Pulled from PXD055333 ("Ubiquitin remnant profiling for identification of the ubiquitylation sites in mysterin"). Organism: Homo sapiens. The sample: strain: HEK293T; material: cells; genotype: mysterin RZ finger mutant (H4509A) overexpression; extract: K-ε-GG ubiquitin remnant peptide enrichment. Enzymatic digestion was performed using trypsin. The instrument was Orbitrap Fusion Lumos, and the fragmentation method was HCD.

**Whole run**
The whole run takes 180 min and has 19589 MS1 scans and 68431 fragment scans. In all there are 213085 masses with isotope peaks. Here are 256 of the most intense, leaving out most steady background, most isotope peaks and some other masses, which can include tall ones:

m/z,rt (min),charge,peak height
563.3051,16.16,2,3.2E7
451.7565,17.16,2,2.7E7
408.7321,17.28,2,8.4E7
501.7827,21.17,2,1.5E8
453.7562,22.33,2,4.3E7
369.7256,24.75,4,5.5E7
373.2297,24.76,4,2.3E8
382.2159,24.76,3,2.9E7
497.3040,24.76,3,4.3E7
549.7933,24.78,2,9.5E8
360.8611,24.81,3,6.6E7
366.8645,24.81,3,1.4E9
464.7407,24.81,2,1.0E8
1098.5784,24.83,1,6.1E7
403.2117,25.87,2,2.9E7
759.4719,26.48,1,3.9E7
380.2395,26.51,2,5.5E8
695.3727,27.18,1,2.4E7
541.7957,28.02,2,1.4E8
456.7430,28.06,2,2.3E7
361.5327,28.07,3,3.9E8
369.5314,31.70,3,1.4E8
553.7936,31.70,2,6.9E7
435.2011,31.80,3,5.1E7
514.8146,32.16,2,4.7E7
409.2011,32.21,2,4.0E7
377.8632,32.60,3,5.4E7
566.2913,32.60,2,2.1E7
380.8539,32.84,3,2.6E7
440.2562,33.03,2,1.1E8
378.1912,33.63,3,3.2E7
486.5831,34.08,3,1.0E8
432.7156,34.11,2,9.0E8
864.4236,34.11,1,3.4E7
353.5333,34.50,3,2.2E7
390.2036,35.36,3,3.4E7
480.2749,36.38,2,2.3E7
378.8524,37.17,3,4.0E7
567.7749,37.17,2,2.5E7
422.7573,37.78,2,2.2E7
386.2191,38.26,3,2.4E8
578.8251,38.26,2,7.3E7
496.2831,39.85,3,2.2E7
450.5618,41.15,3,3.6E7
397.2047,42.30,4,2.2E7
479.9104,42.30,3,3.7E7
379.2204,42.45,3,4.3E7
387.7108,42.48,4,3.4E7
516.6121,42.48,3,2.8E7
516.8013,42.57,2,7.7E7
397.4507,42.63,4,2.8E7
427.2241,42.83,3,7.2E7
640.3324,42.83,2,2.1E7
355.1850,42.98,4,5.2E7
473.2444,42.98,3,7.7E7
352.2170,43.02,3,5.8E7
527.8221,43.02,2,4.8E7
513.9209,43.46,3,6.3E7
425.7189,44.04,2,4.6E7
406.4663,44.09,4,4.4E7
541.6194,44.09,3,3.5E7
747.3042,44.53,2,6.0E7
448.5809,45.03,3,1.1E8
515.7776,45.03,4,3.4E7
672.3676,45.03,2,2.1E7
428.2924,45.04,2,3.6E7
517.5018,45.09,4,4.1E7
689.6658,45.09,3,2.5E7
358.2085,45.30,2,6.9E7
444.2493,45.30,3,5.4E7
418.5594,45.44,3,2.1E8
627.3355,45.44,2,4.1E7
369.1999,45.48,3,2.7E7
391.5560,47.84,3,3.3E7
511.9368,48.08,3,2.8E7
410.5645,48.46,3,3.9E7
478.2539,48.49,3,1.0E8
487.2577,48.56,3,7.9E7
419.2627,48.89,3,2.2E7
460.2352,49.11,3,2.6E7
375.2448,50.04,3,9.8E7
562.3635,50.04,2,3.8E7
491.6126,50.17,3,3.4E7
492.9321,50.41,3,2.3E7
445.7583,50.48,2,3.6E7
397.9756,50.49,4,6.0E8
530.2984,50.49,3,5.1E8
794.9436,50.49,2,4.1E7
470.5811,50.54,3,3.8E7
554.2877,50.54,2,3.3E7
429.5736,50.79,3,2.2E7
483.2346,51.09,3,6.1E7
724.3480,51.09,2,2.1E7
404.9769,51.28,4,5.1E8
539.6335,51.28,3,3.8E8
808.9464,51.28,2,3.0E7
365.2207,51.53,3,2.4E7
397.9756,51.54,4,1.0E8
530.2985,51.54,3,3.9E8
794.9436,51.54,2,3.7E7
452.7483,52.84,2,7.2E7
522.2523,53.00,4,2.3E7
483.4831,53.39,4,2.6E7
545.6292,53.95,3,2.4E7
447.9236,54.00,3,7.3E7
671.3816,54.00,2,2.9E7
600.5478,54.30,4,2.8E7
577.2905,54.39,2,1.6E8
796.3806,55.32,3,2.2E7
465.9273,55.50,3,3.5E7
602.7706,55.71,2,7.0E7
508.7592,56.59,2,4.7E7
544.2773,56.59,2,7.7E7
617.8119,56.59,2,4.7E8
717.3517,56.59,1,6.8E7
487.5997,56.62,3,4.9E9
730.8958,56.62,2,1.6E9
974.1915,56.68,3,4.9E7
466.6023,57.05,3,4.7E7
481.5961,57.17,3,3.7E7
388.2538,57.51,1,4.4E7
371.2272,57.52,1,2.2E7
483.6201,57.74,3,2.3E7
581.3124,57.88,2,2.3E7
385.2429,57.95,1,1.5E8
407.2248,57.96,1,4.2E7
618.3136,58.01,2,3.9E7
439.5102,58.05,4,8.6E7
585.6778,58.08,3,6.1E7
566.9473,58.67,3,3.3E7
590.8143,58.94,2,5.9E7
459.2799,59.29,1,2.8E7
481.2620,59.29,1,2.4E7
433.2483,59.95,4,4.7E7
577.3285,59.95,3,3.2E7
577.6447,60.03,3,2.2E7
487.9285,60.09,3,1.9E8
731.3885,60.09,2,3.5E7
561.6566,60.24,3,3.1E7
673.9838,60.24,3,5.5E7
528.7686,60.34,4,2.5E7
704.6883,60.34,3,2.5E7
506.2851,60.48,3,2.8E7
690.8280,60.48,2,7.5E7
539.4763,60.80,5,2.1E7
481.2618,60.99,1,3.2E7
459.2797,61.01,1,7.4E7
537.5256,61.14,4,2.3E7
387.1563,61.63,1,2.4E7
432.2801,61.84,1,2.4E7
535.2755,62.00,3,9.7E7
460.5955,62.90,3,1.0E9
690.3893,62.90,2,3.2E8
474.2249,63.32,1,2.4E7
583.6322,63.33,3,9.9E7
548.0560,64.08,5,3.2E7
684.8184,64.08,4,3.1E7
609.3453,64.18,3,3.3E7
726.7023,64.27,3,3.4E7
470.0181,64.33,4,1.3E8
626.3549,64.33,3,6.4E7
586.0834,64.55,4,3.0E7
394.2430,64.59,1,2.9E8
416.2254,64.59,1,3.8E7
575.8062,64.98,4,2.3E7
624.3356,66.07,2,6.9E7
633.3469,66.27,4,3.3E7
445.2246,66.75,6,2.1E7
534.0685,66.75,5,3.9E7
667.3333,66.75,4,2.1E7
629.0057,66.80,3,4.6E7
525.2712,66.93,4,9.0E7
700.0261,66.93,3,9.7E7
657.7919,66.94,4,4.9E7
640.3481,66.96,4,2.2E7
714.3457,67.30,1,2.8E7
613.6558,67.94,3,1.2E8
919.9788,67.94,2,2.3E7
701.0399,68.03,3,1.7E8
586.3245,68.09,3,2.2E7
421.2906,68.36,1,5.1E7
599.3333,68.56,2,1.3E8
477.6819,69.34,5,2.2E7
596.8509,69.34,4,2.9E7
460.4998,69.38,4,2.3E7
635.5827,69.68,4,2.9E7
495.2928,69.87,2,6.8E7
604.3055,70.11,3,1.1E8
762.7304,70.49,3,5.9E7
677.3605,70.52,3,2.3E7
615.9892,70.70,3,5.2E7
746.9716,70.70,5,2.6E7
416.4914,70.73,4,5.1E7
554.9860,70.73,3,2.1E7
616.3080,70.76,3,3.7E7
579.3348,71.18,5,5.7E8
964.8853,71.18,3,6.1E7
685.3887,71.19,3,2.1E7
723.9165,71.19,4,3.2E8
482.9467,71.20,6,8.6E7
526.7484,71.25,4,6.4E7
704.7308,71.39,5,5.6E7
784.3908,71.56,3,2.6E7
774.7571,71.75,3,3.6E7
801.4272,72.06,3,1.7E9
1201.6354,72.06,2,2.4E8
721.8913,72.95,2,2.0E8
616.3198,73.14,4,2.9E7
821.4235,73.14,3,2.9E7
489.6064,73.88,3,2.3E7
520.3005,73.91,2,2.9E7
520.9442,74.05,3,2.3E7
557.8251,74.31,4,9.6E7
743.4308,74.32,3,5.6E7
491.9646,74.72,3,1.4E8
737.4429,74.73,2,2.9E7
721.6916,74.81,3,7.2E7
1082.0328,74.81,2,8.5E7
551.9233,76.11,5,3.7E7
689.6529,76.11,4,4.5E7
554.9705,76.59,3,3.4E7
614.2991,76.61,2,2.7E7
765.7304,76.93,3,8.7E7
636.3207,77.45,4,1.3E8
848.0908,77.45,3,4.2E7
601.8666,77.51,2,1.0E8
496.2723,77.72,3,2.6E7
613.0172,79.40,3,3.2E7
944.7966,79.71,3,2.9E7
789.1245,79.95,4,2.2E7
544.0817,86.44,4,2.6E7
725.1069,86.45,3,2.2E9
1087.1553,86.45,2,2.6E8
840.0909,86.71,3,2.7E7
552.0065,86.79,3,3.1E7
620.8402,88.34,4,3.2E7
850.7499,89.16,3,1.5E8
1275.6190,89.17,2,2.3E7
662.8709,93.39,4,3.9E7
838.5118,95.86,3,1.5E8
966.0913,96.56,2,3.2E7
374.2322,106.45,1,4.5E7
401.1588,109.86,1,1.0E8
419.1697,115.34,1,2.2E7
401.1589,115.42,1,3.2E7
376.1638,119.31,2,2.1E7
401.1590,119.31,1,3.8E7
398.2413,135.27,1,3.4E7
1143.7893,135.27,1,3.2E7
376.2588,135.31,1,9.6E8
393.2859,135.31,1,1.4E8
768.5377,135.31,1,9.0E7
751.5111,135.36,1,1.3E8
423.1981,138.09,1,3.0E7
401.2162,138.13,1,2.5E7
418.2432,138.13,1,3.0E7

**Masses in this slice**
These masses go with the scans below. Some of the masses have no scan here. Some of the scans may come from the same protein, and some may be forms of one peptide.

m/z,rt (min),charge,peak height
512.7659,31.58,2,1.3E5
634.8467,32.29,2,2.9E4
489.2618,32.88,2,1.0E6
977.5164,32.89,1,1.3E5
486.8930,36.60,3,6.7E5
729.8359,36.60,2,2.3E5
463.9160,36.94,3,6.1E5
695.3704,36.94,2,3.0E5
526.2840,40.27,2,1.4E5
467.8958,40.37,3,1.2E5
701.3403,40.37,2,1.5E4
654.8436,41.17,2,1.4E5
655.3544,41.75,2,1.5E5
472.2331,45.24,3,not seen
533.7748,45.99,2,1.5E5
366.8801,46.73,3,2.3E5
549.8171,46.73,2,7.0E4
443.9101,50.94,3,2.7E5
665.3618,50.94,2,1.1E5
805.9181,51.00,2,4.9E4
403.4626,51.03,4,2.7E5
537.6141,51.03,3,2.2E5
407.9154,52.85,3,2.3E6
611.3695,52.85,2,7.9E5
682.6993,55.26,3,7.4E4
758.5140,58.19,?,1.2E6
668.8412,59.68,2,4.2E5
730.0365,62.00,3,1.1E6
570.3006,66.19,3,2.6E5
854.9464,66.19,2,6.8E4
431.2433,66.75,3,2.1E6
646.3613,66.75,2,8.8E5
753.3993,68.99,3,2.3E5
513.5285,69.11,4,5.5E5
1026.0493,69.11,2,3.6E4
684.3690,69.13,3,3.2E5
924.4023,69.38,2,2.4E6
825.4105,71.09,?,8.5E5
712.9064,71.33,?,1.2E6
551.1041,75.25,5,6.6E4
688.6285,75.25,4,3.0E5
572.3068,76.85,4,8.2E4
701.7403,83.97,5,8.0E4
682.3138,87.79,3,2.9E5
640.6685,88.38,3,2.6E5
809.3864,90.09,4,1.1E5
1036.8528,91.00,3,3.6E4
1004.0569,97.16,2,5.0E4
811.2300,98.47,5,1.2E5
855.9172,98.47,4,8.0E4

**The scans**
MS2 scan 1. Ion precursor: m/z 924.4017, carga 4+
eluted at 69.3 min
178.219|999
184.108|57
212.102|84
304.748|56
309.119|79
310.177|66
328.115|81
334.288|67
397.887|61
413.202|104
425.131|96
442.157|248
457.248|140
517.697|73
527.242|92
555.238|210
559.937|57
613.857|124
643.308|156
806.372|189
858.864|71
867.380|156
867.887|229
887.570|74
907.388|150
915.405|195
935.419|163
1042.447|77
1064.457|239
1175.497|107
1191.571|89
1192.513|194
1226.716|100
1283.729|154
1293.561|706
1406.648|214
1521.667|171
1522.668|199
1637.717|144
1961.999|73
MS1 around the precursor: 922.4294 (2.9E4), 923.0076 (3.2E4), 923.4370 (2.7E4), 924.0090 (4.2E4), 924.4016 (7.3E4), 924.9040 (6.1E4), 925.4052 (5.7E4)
ID: unassigned

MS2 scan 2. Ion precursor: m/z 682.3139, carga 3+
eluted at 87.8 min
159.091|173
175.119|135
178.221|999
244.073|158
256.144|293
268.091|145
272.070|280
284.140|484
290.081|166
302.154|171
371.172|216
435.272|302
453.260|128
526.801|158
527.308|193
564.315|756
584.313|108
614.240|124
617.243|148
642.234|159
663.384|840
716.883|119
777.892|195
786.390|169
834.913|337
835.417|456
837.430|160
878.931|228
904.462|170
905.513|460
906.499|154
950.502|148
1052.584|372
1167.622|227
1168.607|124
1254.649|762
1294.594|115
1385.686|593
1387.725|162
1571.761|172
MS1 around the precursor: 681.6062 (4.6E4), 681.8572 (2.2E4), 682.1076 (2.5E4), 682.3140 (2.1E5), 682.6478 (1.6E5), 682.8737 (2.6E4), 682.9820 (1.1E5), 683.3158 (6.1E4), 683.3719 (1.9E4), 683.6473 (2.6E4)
ID: EC[Carbamidomethyl]SPWMSDFK[GG]VEFLR
Reliability: 0.99
Other contenders: -
From: DNA-dependent protein kinase catalytic subunit (PRKDC, P78527)
Fragment matches: 159.091 is Imm-W; 175.119 is y1; 256.144 is PW-CO internal; 272.070 is b2-H2O; 284.140 is PW internal; 290.081 is b2; 371.172 is SPW internal; 435.272 is y3; 453.260 is y6++; 526.801 is y7++; 527.308 is y7++ iso1; 564.315 is y4; 584.313 is y8++; 617.243 is PWMSD internal; 642.234 is b5-H2O; 663.384 is y5; 786.390 is y11++; 834.913 is y12++; 835.417 is y12++ iso1; 905.513 is y6; 1052.584 is y7; 1167.622 is y8; 1254.649 is y9; 1385.686 is y10; 1571.761 is y11

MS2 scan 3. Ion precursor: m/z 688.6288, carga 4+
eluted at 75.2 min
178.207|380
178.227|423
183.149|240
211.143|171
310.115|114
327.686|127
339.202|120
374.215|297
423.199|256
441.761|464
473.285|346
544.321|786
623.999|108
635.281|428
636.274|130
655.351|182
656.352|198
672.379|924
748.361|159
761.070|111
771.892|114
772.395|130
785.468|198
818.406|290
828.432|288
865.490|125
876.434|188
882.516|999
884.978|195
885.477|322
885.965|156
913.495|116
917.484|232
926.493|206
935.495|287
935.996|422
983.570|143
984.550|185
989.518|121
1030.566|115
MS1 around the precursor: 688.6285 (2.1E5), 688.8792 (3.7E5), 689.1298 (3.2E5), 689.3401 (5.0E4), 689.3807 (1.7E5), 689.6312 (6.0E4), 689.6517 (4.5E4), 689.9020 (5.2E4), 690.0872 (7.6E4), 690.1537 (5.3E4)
ID: HGDLPDIQIK[GG]HSSLITPLQAVAQR
Reliability: 0.99
Other contenders: -
From: DNA-dependent protein kinase catalytic subunit (PRKDC, P78527)
Fragment matches: 183.149 is LP-CO internal; 211.143 is LP internal; 310.115 is b3; 339.202 is PLQ internal; 374.215 is y3; 423.199 is b4; 441.761 is y8++; 473.285 is y4; 544.321 is y5; 623.999 is b16+++; 635.281 is b6; 655.351 is y6-NH3; 656.352 is b17+++; 672.379 is y6; 748.361 is b7; 771.892 is b13++; 772.395 is b13++ iso1; 785.468 is y7; 828.432 is b14++; 865.490 is y8-NH3; 876.434 is b8; 882.516 is y8; 884.978 is b15++; 885.477 is b15++ iso1; 926.493 is b16-H2O++; 935.495 is b16++; 935.996 is b16++ iso1; 983.570 is y9; 989.518 is b9

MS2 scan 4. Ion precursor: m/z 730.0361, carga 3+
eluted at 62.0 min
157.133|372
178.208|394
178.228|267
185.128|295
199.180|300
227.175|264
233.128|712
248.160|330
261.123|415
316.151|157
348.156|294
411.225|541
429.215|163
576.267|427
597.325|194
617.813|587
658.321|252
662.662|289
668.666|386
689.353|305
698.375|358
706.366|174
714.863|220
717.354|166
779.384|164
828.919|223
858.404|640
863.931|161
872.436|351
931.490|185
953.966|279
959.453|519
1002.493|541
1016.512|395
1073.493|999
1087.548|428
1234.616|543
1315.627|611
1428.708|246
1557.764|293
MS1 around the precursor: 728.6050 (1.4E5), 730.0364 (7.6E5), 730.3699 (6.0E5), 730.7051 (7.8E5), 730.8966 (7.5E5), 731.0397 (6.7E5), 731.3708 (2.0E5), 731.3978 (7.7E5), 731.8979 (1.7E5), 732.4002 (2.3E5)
ID: IAPYSVEIK[GG]NTC[Carbamidomethyl]TSVYTK
Reliability: 0.99
Other contenders: -
From: DNA-dependent protein kinase catalytic subunit (PRKDC, P78527)
Fragment matches: 157.133 is a2; 185.128 is b2; 233.128 is PY-CO internal; 248.160 is y2; 261.123 is PY internal; 316.151 is SVE internal; 348.156 is PYS internal; 411.225 is y3; 576.267 is PYSVE internal; 597.325 is y5; 658.321 is y10++; 668.666 is y16+++; 689.353 is PYSVEI internal; 698.375 is y6; 714.863 is y11++; 779.384 is y12++; 828.919 is y13++; 858.404 is y7; 872.436 is y14++; 953.966 is y15++; 959.453 is y8; 1002.493 is y16++; 1073.493 is y9; 1315.627 is y10; 1428.708 is y11; 1557.764 is y12

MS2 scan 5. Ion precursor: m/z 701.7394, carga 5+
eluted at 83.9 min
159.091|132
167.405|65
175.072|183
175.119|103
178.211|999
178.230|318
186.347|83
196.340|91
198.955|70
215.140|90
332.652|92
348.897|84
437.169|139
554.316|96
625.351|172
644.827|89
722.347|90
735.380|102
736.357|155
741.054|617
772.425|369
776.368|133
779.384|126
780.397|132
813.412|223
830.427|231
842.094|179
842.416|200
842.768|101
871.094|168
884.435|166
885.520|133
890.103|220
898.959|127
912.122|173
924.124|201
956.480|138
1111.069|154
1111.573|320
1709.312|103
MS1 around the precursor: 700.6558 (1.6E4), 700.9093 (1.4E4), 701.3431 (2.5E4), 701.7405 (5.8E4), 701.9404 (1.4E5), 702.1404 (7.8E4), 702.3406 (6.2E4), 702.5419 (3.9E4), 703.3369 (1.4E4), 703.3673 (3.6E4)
ID: SSFDWLTGSSTDPLVDHTSPSSDSLLFAHK[GG]R
Reliability: 0.99
Other contenders: -
From: DNA-dependent protein kinase catalytic subunit (PRKDC, P78527)
Fragment matches: 159.091 is Imm-W; 175.072 is b2; 175.119 is y1; 215.140 is LT internal; 437.169 is b4; 554.316 is y3; 625.351 is y4; 741.054 is y19+++; 772.425 is y5; 779.384 is y20+++; 830.427 is y14++; 842.094 is y22+++; 871.094 is y23+++; 885.520 is y6; 890.103 is y24+++; 898.959 is y15++; 956.480 is y16++; 1111.069 is y19++; 1111.573 is y19++ iso1; 1709.312 is y30++

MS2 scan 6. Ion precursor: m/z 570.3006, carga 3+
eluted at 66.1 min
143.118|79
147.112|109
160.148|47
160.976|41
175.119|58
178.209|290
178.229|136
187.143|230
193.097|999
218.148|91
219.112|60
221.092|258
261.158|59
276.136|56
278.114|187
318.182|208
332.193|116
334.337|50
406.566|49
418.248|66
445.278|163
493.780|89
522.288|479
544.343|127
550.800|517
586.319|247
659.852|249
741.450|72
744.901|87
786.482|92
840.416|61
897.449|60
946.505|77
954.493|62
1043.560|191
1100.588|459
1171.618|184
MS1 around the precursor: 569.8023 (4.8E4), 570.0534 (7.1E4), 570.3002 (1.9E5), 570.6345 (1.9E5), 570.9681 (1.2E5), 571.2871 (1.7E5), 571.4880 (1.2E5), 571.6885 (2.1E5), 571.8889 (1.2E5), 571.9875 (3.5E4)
ID: GYGLFAGPC[Carbamidomethyl]K[GG]VINAK
Reliability: 0.99
Other contenders: -
From: DNA-dependent protein kinase catalytic subunit (PRKDC, P78527)
Fragment matches: 147.112 is y1; 193.097 is a2; 218.148 is y2; 219.112 is FA internal; 221.092 is b2; 261.158 is LF internal; 276.136 is FAG internal; 278.114 is b3; 318.182 is GLF internal; 332.193 is y3; 445.278 is y4; 522.288 is y8++; 544.343 is y5; 550.800 is y9++; 586.319 is y10++; 659.852 is y11++; 744.901 is y13++; 786.482 is y6; 946.505 is y7; 1043.560 is y8; 1100.588 is y9; 1171.618 is y10

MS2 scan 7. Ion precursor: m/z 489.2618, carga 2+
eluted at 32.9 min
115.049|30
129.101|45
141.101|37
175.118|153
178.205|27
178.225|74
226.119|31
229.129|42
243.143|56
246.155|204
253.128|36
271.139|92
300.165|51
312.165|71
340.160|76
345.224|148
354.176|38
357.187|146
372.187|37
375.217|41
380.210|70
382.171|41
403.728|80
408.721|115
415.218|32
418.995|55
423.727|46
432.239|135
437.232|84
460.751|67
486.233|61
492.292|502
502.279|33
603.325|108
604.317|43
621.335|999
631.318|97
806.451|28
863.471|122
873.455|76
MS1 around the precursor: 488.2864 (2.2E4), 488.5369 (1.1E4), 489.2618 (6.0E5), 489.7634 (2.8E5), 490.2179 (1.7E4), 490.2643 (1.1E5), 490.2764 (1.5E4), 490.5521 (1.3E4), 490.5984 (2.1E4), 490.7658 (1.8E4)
ID: NK[GG]EFVAR
Reliability: 0.99
Other contenders: -
From: DNA-dependent protein kinase catalytic subunit (PRKDC, P78527)
Fragment matches: 175.118 is y1; 229.129 is y2-NH3; 246.155 is y2; 340.160 is b2-NH3; 345.224 is y3; 354.176 is K[GG]E-H2O internal; 357.187 is b2; 372.187 is K[GG]E internal; 423.727 is y6-NH3++; 432.239 is y6++; 486.233 is b3; 492.292 is y4; 603.325 is y5-H2O; 621.335 is y5; 863.471 is y6

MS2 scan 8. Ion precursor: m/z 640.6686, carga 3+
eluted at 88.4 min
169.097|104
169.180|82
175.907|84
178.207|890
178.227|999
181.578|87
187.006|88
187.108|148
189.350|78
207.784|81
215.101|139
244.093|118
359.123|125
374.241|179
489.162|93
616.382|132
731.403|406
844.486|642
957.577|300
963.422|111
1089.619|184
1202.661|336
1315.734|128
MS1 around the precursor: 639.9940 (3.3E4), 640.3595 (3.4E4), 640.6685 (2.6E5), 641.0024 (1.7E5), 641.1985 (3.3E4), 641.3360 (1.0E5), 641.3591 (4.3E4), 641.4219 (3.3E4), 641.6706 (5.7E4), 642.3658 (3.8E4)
ID: VDNEFLNMLLDK[GG]GAVK
Reliability: 0.99
Other contenders: -
From: SURP and G-patch domain-containing protein 2 (SUGP2, Q8IX01)
Fragment matches: 187.108 is a2; 215.101 is b2; 244.093 is NE internal; 374.241 is y4; 616.382 is y5; 731.403 is y6; 844.486 is y7; 957.577 is y8; 963.422 is b8; 1202.661 is y10; 1315.734 is y11

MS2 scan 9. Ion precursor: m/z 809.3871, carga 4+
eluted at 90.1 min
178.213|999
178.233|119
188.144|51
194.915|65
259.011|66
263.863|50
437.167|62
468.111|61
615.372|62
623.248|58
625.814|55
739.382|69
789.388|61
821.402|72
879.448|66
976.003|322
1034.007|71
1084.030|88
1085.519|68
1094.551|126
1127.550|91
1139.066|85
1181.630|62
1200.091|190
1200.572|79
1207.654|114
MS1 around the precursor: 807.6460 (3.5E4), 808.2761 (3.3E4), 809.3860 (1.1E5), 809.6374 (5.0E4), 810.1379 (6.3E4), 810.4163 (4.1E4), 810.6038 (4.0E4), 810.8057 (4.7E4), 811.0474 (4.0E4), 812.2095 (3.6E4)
Compared with scan 5, this peptide measures about 270.14 Da lighter. The peaks in common include that scan's b4. Shifted by that mass, divided by the ion's charge: that scan's y6 to 615.372 (y5 here), y16++ to 821.402 (y15++ here), y19++ to 976.003 (y18++ here).
ID: SSFDWLTGSSTDPLVDHTSPSSDSLLFAHK
Reliability: 0.60
Other contenders: -
From: DNA-dependent protein kinase catalytic subunit (PRKDC, P78527), if the peptide is right
Fragment matches: 437.167 is b4; 615.372 is y5; 623.248 is b5; 821.402 is y15++; 976.003 is y18++; 1084.030 is y20++; 1127.550 is y21++

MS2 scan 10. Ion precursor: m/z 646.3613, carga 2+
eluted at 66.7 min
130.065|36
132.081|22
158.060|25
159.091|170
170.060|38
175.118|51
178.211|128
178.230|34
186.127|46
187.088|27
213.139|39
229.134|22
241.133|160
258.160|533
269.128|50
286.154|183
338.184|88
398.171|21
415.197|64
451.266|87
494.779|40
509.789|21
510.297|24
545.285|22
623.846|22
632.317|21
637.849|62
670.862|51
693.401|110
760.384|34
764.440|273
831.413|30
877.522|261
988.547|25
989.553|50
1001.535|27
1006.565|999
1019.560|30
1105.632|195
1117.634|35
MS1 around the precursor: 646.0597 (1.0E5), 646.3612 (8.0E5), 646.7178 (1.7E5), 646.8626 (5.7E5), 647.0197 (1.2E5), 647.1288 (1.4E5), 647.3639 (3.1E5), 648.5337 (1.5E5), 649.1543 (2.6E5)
ID: WVELAK[GG]LYR
Reliability: 0.99
Other contenders: -
From: DNA-dependent protein kinase catalytic subunit (PRKDC, P78527)
Fragment matches: 159.091 is Imm-W; 175.118 is y1; 258.160 is a2; 286.154 is b2; 338.184 is y2; 415.197 is b3; 451.266 is y3; 494.779 is y7-H2O++; 637.849 is p-NH3++; 693.401 is y4; 764.440 is y5; 877.522 is y6; 988.547 is y7-H2O; 1006.565 is y7; 1105.632 is y8

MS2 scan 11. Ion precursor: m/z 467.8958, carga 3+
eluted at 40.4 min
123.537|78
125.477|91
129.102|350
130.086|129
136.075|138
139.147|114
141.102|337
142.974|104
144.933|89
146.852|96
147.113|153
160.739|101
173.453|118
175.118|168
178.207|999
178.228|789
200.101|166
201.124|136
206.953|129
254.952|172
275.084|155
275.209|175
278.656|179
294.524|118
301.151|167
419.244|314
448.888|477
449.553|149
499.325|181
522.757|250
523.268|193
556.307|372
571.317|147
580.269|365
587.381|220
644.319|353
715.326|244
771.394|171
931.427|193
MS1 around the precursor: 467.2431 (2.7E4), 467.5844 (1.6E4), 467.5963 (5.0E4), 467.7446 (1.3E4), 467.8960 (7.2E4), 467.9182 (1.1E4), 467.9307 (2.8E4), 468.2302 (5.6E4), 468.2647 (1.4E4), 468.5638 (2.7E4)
ID: K[GG]DLC[Carbamidomethyl]NTHLMR
Reliability: 0.99
Other contenders: -
From: DNA-dependent protein kinase catalytic subunit (PRKDC, P78527)
Fragment matches: 175.118 is y1; 278.656 is y4++; 419.244 is y3; 522.757 is y8++; 556.307 is y4; 580.269 is y9++; 771.394 is y6; 931.427 is y7

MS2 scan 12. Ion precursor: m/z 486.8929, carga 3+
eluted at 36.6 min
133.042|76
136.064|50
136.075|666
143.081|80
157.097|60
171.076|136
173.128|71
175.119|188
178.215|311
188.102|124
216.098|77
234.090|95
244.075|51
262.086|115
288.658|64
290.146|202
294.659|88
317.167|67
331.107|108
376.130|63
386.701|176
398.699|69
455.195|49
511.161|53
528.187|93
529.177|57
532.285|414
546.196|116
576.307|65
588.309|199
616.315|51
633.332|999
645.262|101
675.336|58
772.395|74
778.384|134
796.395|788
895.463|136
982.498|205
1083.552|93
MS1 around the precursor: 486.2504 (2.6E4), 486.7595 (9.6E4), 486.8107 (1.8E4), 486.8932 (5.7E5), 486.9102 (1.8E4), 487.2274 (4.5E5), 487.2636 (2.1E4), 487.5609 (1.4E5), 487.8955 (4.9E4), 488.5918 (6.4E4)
ID: NTC[Carbamidomethyl]TSVYTK[GG]DR
Reliability: 0.99
Other contenders: -
From: DNA-dependent protein kinase catalytic subunit (PRKDC, P78527)
Fragment matches: 133.042 is Imm-C(cam); 136.075 is Imm-Y; 175.119 is y1; 188.102 is a2; 216.098 is b2; 234.090 is TC[Carbamidomethyl]-CO internal; 244.075 is TC[Carbamidomethyl]-H2O internal; 262.086 is TC[Carbamidomethyl] internal; 290.146 is y2; 317.167 is y4++; 376.130 is b3; 398.699 is y5++; 532.285 is y3; 546.196 is b5-H2O; 633.332 is y4; 645.262 is b6-H2O; 778.384 is y5-H2O; 796.395 is y5; 895.463 is y6; 982.498 is y7; 1083.552 is y8

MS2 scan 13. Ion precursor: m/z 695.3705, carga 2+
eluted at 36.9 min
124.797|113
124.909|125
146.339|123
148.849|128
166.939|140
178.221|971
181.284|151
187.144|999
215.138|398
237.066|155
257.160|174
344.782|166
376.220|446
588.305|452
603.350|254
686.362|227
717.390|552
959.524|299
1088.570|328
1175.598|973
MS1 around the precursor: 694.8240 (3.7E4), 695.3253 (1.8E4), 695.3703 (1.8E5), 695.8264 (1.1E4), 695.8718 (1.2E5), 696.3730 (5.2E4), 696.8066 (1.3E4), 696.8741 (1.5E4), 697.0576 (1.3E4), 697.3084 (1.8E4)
ID: TLSEK[GG]NNITQK
Reliability: 0.99
Other contenders: -
From: DNA-dependent protein kinase catalytic subunit (PRKDC, P78527)
Fragment matches: 187.144 is a2; 215.138 is b2; 257.160 is y2-H2O; 376.220 is y3; 588.305 is y9++; 603.350 is y5; 686.362 is p-H2O++; 717.390 is y6; 959.524 is y7; 1088.570 is y8; 1175.598 is y9

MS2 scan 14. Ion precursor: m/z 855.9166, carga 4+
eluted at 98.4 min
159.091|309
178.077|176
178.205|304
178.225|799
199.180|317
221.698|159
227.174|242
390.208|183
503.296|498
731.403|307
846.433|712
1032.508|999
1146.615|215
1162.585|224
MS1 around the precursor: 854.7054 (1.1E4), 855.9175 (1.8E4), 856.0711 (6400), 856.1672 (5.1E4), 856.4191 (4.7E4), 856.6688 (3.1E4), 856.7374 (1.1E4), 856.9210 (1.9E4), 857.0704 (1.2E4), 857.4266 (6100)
ID: LLNTWTNRYPDAK[GG]MDPMNIWDDIITNR
Reliability: 0.90
Other contenders: -
From: DNA-dependent protein kinase catalytic subunit (PRKDC, P78527)
Fragment matches: 159.091 is Imm-W; 199.180 is a2; 227.174 is b2; 390.208 is y3; 503.296 is y4; 731.403 is y6; 846.433 is y7; 1032.508 is y8; 1162.585 is b9

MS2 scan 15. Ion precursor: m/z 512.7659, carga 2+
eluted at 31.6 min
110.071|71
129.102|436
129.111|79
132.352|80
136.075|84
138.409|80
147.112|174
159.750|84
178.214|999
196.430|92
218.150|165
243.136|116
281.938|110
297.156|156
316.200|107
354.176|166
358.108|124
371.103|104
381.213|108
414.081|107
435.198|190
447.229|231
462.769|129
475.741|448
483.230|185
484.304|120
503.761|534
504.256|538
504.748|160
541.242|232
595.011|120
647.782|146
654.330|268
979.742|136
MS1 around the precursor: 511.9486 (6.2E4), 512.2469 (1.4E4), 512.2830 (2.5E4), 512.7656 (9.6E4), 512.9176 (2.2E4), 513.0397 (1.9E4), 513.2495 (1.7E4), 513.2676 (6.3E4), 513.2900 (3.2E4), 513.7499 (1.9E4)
ID: QK[GG]IC[Carbamidomethyl]YAK
Reliability: 0.99
Other contenders: -
From: DNA-dependent protein kinase catalytic subunit (PRKDC, P78527)
Fragment matches: 129.102 is y1-H2O; 136.075 is Imm-Y; 147.112 is y1; 218.150 is y2; 354.176 is b2-NH3; 381.213 is y3; 503.761 is p-H2O++; 504.256 is p-NH3++; 541.242 is y4; 654.330 is y5

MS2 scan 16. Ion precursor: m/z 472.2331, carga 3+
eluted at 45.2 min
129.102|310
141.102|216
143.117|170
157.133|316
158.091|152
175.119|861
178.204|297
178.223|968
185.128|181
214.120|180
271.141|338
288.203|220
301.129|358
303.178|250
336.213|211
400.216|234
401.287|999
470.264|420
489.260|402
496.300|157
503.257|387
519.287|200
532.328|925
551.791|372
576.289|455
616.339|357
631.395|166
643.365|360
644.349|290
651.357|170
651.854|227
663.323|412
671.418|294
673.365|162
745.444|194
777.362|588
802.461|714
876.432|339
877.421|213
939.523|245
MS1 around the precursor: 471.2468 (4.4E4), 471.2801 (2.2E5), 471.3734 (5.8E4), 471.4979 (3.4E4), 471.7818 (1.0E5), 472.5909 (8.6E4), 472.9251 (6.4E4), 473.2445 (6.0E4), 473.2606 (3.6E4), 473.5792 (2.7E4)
ID: no confident match

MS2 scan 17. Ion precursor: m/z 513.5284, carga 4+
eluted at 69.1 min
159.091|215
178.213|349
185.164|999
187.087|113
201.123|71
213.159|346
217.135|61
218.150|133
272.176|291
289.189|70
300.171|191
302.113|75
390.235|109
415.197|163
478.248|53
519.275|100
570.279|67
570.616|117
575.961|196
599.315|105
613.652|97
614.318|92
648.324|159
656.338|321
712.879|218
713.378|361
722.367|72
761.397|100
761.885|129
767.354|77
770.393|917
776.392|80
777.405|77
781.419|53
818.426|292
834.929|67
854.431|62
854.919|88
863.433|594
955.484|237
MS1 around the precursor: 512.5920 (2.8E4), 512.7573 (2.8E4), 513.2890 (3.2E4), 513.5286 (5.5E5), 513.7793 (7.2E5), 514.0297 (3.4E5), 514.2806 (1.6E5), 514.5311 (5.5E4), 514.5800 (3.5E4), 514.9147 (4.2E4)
ID: LVLWDINK[GG]HGLEETAAK
Reliability: 0.99
Other contenders: -
From: Estradiol 17-beta-dehydrogenase 11 (HSD17B11, Q8NBQ5)
Fragment matches: 159.091 is Imm-W; 185.164 is a2; 201.123 is y2-NH3; 213.159 is b2; 218.150 is y2; 272.176 is LW-CO internal; 289.189 is y3; 300.171 is LW internal; 302.113 is WD internal; 390.235 is y4; 415.197 is LWD internal; 478.248 is y9++; 519.275 is y5; 575.961 is y14+++; 599.315 is y10++; 613.652 is y15+++; 648.324 is y6; 656.338 is y11++; 712.879 is y12++; 713.378 is y12++ iso1; 761.397 is y7; 761.885 is y13-NH3++; 770.393 is y13++; 818.426 is y8; 854.431 is y14-H2O++; 854.919 is y14-NH3++; 863.433 is y14++; 955.484 is y9

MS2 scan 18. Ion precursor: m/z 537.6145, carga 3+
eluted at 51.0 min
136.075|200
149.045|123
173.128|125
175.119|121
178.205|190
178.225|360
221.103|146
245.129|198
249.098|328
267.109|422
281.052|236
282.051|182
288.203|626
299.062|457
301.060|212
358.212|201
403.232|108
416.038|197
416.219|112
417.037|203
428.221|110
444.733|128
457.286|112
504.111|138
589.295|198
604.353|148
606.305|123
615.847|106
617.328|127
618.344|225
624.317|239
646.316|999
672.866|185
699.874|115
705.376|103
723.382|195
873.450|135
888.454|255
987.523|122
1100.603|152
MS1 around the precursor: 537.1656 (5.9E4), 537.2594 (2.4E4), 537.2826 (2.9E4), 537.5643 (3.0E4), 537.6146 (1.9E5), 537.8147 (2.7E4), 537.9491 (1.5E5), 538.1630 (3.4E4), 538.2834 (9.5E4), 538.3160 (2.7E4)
ID: EHPFLVK[GG]GGEDLR
Reliability: 0.99
Other contenders: -
From: DNA-dependent protein kinase catalytic subunit (PRKDC, P78527)
Fragment matches: 175.119 is y1; 245.129 is PF internal; 249.098 is b2-H2O; 267.109 is b2; 288.203 is y2; 358.212 is PFL internal; 403.232 is y3; 444.733 is y7++; 589.295 is y5; 606.305 is b5-H2O; 624.317 is b5; 646.316 is y6; 672.866 is y11++; 705.376 is b6-H2O; 723.382 is b6; 888.454 is y7; 987.523 is y8; 1100.603 is y9

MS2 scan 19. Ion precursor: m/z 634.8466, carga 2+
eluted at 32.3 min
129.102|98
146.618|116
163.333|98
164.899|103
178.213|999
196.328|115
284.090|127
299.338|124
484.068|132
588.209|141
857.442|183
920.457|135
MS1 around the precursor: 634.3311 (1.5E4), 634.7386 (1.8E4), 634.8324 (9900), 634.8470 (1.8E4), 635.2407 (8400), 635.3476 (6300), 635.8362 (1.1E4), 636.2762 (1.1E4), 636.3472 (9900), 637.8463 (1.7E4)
ID: KPWPQK[GG]GTGR
Reliability: 0.45
Other contenders: K[GG]PWPQKGTGR, 0.15
From: Large ribosomal subunit protein uL4m (MRPL4, Q9BYD3), if the peptide is right
Fragment matches (top candidate): 857.442 is y7

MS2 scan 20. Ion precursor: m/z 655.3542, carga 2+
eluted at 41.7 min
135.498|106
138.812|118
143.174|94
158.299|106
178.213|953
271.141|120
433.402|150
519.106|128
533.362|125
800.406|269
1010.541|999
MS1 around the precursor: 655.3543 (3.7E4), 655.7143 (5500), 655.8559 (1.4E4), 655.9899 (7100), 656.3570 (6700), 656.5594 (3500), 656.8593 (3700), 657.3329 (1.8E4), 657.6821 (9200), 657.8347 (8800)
ID: GK[GG]PLPEYHVR
Reliability: 0.60
Other contenders: -
From: DNA-dependent protein kinase catalytic subunit (PRKDC, P78527), if the peptide is right
Fragment matches: 800.406 is y6; 1010.541 is y8

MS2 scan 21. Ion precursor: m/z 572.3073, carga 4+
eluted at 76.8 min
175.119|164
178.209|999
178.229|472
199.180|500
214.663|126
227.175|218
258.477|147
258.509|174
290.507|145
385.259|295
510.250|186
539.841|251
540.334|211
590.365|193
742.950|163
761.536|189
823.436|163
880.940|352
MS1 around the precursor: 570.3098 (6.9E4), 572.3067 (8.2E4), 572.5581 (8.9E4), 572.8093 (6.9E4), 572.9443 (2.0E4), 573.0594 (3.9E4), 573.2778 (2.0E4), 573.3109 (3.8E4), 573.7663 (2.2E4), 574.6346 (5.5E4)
ID: LIIWDSYTTNK[GG]MHAIPLR
Reliability: 0.90
Other contenders: -
From: Guanine nucleotide-binding protein subunit beta-4 (GNB4, Q9HAV0)
Fragment matches: 175.119 is y1; 199.180 is a2; 227.175 is b2; 385.259 is y3; 823.436 is y13++; 880.940 is y14++

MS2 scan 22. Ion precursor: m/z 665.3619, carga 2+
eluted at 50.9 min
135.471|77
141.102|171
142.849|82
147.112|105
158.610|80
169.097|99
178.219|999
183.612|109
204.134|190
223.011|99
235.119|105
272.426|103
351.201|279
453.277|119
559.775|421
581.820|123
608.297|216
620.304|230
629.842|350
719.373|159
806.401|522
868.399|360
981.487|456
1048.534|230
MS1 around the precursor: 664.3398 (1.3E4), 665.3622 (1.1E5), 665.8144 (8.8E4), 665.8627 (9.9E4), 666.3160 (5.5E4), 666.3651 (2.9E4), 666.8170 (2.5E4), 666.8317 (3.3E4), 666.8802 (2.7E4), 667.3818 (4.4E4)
ID: APLK[GG]SVGPDFGK
Reliability: 0.99
Other contenders: -
From: DNA-dependent protein kinase catalytic subunit (PRKDC, P78527)
Fragment matches: 141.102 is a2; 147.112 is y1; 169.097 is b2; 204.134 is y2; 351.201 is y3; 453.277 is PLK[GG] internal; 620.304 is y6; 629.842 is y11++; 719.373 is y7; 806.401 is y8; 1048.534 is y9

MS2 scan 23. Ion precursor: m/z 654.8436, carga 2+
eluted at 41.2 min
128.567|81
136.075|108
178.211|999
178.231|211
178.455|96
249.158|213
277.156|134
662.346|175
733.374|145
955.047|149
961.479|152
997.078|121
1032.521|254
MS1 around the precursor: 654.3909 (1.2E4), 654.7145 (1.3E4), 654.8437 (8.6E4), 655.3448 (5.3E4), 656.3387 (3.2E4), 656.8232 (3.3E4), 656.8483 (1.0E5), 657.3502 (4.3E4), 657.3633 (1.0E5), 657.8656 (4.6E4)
ID: YLAEVASGEK[GG]K
Reliability: 0.75
Other contenders: YLAEVASGEKK[GG], 0.15
From: 14-3-3 protein eta (YWHAH, Q04917)
Fragment matches (top candidate): 136.075 is Imm-Y; 249.158 is a2; 277.156 is b2; 662.346 is y5; 733.374 is y6; 961.479 is y8; 1032.521 is y9

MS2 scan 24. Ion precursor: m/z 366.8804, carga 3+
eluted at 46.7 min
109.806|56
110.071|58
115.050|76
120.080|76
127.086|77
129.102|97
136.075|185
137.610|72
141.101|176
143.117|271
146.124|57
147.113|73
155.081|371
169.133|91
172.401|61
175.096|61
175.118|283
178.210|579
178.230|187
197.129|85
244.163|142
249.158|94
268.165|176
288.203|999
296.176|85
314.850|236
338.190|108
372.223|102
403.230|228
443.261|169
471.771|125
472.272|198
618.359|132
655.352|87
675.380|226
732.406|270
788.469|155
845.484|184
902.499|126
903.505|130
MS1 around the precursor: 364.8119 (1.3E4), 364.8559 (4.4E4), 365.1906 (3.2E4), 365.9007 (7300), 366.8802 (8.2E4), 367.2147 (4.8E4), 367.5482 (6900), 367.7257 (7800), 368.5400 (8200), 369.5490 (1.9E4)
ID: VPGISK[GG]DLR
Reliability: 0.99
Other contenders: -
From: Vacuolar protein sorting-associated protein 45 (VPS45, Q9NRW7)
Fragment matches: 169.133 is a2; 175.118 is y1; 197.129 is b2; 268.165 is PGI internal; 288.203 is y2; 403.230 is y3; 443.261 is ISK[GG] internal; 732.406 is y5; 845.484 is y6; 902.499 is y7; 903.505 is y7 iso1

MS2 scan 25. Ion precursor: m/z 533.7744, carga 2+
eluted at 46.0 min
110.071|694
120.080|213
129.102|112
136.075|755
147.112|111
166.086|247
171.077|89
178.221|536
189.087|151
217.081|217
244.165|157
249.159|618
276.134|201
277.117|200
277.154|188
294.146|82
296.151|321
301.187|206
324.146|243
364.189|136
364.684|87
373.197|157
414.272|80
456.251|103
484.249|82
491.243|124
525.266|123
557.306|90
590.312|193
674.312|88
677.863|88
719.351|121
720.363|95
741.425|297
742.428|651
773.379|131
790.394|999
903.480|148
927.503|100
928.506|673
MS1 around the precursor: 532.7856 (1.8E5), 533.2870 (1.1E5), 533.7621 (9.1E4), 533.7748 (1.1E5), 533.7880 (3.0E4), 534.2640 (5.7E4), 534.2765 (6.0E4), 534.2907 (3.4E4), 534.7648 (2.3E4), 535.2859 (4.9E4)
ID: YLAEVASGEK
Reliability: 0.99
Other contenders: -
From: 14-3-3 protein eta (YWHAH, Q04917)
Fragment matches: 129.102 is y1-H2O; 136.075 is Imm-Y; 147.112 is y1; 249.159 is a2; 277.154 is b2; 491.243 is y5; 525.266 is p-NH3++; 590.312 is y6; 719.351 is y7; 773.379 is b8-H2O; 790.394 is y8; 903.480 is y9

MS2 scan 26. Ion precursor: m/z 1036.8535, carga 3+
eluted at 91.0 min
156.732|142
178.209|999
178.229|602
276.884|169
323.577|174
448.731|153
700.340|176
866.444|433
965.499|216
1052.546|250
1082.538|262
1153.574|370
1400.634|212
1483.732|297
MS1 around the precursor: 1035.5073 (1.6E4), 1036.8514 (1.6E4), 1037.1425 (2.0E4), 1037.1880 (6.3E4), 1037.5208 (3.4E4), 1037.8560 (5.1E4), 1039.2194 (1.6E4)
ID: ADQELLLYSHDNIIC[Carbamidomethyl]GITSVAFSK[GG]SGR
Reliability: 0.60
Other contenders: -
From: Guanine nucleotide-binding protein subunit beta-4 (GNB4, Q9HAV0), if the peptide is right
Fragment matches: 700.340 is b12++; 866.444 is y7; 965.499 is y8; 1052.546 is y9; 1153.574 is y10; 1483.732 is y13

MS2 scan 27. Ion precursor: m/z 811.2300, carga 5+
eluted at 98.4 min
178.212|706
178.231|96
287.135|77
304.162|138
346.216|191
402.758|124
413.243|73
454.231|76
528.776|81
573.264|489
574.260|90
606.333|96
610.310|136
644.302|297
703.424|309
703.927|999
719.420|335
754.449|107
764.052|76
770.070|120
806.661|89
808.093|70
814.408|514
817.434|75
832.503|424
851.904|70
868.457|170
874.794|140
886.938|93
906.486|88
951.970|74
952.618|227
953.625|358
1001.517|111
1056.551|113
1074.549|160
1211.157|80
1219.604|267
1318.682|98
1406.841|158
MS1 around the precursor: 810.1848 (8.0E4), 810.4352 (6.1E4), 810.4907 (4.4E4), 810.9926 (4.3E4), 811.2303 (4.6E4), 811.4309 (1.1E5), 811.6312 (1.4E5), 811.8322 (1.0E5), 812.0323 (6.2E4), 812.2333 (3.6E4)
ID: AGLLHNILPSQSTDLHHSVGTELLSLVYK[GG]GIAPGDER
Reliability: 0.90
Other contenders: -
From: DNA-dependent protein kinase catalytic subunit (PRKDC, P78527)
Fragment matches: 287.135 is y5++; 304.162 is y2; 528.776 is y9++; 573.264 is y5; 606.333 is b6; 610.310 is y10++; 644.302 is y6; 719.420 is b7; 770.070 is b22+++; 814.408 is y8; 832.503 is b8; 1056.551 is y9; 1219.604 is y10; 1318.682 is y11

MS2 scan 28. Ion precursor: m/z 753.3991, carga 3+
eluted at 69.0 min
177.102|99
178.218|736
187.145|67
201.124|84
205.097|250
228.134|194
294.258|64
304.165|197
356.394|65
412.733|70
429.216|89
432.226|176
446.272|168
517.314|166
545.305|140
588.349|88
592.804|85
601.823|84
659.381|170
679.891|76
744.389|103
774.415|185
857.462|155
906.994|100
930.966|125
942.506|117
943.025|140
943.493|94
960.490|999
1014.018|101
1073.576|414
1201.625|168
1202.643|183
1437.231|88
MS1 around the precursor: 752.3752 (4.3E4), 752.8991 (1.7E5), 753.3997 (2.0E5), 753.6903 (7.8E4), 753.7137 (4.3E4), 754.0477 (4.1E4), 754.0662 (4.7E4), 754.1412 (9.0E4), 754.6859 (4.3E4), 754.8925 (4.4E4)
ID: no peptide assigned

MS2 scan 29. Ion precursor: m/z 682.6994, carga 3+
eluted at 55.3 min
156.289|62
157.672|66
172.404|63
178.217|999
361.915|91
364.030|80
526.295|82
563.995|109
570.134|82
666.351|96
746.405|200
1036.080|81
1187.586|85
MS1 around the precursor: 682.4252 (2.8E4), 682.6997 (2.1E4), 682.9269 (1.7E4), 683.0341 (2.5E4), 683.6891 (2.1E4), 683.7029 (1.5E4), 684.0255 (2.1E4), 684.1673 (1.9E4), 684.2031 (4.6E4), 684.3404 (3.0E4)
ID: K[GG]TKNLSSNEAISLEEIR
Reliability: 0.35
Other contenders: KTK[GG]NLSSNEAISLEEIR, 0.25
From: DNA-dependent protein kinase catalytic subunit (PRKDC, P78527), if the peptide is right
Fragment matches (top candidate): 746.405 is y6; 1187.586 is b10

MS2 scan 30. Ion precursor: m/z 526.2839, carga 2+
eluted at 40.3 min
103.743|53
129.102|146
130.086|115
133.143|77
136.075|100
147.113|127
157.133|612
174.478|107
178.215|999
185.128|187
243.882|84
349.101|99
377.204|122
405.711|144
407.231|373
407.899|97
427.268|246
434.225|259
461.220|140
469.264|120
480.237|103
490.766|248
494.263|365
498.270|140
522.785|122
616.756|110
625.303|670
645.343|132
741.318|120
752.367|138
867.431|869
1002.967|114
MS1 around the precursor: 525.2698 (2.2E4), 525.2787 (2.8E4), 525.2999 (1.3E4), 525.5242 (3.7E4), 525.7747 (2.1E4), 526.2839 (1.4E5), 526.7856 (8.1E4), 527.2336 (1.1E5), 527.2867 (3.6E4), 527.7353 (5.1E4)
ID: ALK[GG]MSPYK
Reliability: 0.99
Other contenders: -
From: DNA-dependent protein kinase catalytic subunit (PRKDC, P78527)
Fragment matches: 129.102 is y1-H2O; 130.086 is y1-NH3; 136.075 is Imm-Y; 147.113 is y1; 157.133 is a2; 185.128 is b2; 407.231 is y3; 427.268 is b3; 434.225 is y6++; 461.220 is K[GG]MS internal; 490.766 is y7++; 494.263 is y4; 625.303 is y5; 645.343 is b5

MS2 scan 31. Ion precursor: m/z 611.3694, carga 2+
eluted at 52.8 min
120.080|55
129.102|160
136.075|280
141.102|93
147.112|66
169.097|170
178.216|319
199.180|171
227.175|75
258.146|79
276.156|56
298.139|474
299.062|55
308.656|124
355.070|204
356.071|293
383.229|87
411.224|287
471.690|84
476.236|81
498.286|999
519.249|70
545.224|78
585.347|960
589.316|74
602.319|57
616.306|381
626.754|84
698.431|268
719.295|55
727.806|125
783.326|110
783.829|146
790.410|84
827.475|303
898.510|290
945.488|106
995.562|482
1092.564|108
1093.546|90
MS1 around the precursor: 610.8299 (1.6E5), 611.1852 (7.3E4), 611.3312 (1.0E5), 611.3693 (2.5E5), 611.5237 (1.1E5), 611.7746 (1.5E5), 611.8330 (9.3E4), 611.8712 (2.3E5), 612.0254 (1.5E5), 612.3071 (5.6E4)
ID: LLPAELPAK[GG]R
Reliability: 0.99
Other contenders: -
From: DNA-dependent protein kinase catalytic subunit (PRKDC, P78527)
Fragment matches: 141.102 is PA-CO internal; 169.097 is PA internal; 199.180 is a2; 227.175 is b2; 298.139 is PAE internal; 411.224 is LPAE internal; 498.286 is y8++; 585.347 is y4; 698.431 is y5; 827.475 is y6; 898.510 is y7; 995.562 is y8

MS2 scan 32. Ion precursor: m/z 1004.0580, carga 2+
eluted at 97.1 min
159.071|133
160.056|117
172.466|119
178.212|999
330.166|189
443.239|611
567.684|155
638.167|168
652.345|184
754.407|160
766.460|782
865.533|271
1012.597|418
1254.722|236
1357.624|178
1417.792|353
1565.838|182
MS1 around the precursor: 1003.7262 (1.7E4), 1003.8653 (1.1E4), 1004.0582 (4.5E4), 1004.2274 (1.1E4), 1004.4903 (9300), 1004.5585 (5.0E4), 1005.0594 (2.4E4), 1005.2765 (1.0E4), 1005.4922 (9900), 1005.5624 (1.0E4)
ID: SIELFYK[GG]FVPLLPGNR
Reliability: 0.90
Other contenders: -
From: DNA-dependent protein kinase catalytic subunit (PRKDC, P78527)
Fragment matches: 330.166 is b3; 443.239 is y4; 652.345 is YK[GG]FV internal; 766.460 is y7; 865.533 is y8; 1012.597 is y9; 1254.722 is y10; 1417.792 is y11

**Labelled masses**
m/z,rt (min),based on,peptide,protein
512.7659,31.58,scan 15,QK[GG]IC[Carbamidomethyl]YAK,PRKDC
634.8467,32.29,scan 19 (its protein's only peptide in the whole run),KPWPQK[GG]GTGR (only a guess),"MRPL4, if the peptide is right (rests on one peptide)"
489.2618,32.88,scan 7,NK[GG]EFVAR,PRKDC
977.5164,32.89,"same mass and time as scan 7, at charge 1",NK[GG]EFVAR,PRKDC
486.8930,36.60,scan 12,NTC[Carbamidomethyl]TSVYTK[GG]DR,PRKDC
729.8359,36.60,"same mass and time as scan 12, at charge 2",NTC[Carbamidomethyl]TSVYTK[GG]DR,PRKDC
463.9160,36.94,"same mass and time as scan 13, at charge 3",TLSEK[GG]NNITQK,PRKDC
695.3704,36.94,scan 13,TLSEK[GG]NNITQK,PRKDC
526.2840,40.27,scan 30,ALK[GG]MSPYK,PRKDC
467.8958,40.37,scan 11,K[GG]DLC[Carbamidomethyl]NTHLMR,PRKDC
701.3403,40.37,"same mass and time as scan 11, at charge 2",K[GG]DLC[Carbamidomethyl]NTHLMR,PRKDC
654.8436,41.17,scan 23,YLAEVASGEK[GG]K (site uncertain),YWHAH
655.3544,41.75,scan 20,GK[GG]PLPEYHVR (uncertain),"PRKDC, if the peptide is right"
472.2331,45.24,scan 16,unassigned,-
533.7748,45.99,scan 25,YLAEVASGEK,YWHAH
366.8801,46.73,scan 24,VPGISK[GG]DLR,VPS45
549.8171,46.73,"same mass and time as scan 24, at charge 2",VPGISK[GG]DLR,VPS45
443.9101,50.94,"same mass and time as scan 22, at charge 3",APLK[GG]SVGPDFGK,PRKDC
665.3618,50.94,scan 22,APLK[GG]SVGPDFGK,PRKDC
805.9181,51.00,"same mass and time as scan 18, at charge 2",EHPFLVK[GG]GGEDLR,PRKDC
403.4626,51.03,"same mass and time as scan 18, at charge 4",EHPFLVK[GG]GGEDLR,PRKDC
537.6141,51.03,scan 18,EHPFLVK[GG]GGEDLR,PRKDC
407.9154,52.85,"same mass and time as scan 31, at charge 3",LLPAELPAK[GG]R,PRKDC
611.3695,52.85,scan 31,LLPAELPAK[GG]R,PRKDC
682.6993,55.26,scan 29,K[GG]TKNLSSNEAISLEEIR (only a guess),"PRKDC, if the peptide is right"
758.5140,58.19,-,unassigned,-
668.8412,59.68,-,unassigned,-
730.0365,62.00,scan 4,IAPYSVEIK[GG]NTC[Carbamidomethyl]TSVYTK,PRKDC
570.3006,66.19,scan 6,GYGLFAGPC[Carbamidomethyl]K[GG]VINAK,PRKDC
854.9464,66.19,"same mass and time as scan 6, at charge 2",GYGLFAGPC[Carbamidomethyl]K[GG]VINAK,PRKDC
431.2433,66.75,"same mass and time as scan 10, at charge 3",WVELAK[GG]LYR,PRKDC
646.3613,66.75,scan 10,WVELAK[GG]LYR,PRKDC
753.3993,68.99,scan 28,unassigned,-
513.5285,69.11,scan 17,LVLWDINK[GG]HGLEETAAK,HSD17B11
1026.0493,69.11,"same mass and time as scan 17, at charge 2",LVLWDINK[GG]HGLEETAAK,HSD17B11
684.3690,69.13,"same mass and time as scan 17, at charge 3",LVLWDINK[GG]HGLEETAAK,HSD17B11
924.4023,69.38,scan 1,unassigned,-
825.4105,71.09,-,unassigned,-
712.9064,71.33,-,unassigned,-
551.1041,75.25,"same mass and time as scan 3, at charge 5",HGDLPDIQIK[GG]HSSLITPLQAVAQR,PRKDC
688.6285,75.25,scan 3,HGDLPDIQIK[GG]HSSLITPLQAVAQR,PRKDC
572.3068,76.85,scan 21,LIIWDSYTTNK[GG]MHAIPLR,GNB4
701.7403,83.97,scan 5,SSFDWLTGSSTDPLVDHTSPSSDSLLFAHK[GG]R,PRKDC
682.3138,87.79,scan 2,EC[Carbamidomethyl]SPWMSDFK[GG]VEFLR,PRKDC
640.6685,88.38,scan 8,VDNEFLNMLLDK[GG]GAVK,SUGP2
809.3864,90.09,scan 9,SSFDWLTGSSTDPLVDHTSPSSDSLLFAHK (uncertain),"PRKDC, if the peptide is right"
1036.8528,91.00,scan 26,ADQELLLYSHDNIIC[Carbamidomethyl]GITSVAFSK[GG]SGR (uncertain),"GNB4, if the peptide is right"
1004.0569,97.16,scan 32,SIELFYK[GG]FVPLLPGNR,PRKDC
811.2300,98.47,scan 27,AGLLHNILPSQSTDLHHSVGTELLSLVYK[GG]GIAPGDER,PRKDC
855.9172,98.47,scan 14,LLNTWTNRYPDAK[GG]MDPMNIWDDIITNR,PRKDC

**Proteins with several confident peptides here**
- Scans 2, 3, 4, 5, 6, 7, 10, 11, 12, 13, 14, 15, 18, 22, 27, 30, 31 and 32: 18 peptides of DNA-dependent protein kinase catalytic subunit (PRKDC, P78527). These scans cover residues 100-119, 365-379, 1187-1202, 1361-1370, 1405-1412, 1461-1497, 2654-2684, 2691-2702, 2777-2800, 2825-2835, 2900-2909, 2923-2931, 3160-3186, 3551-3557, 3682-3696, 3747-3759 and 4042-4048 of its 4128 residues. Scans 9, 20 and 29 may belong here too.
- Scans 23 and 25: 2 peptides of 14-3-3 protein eta (YWHAH, Q04917). These scans cover residues 133-143 of its 246 residues.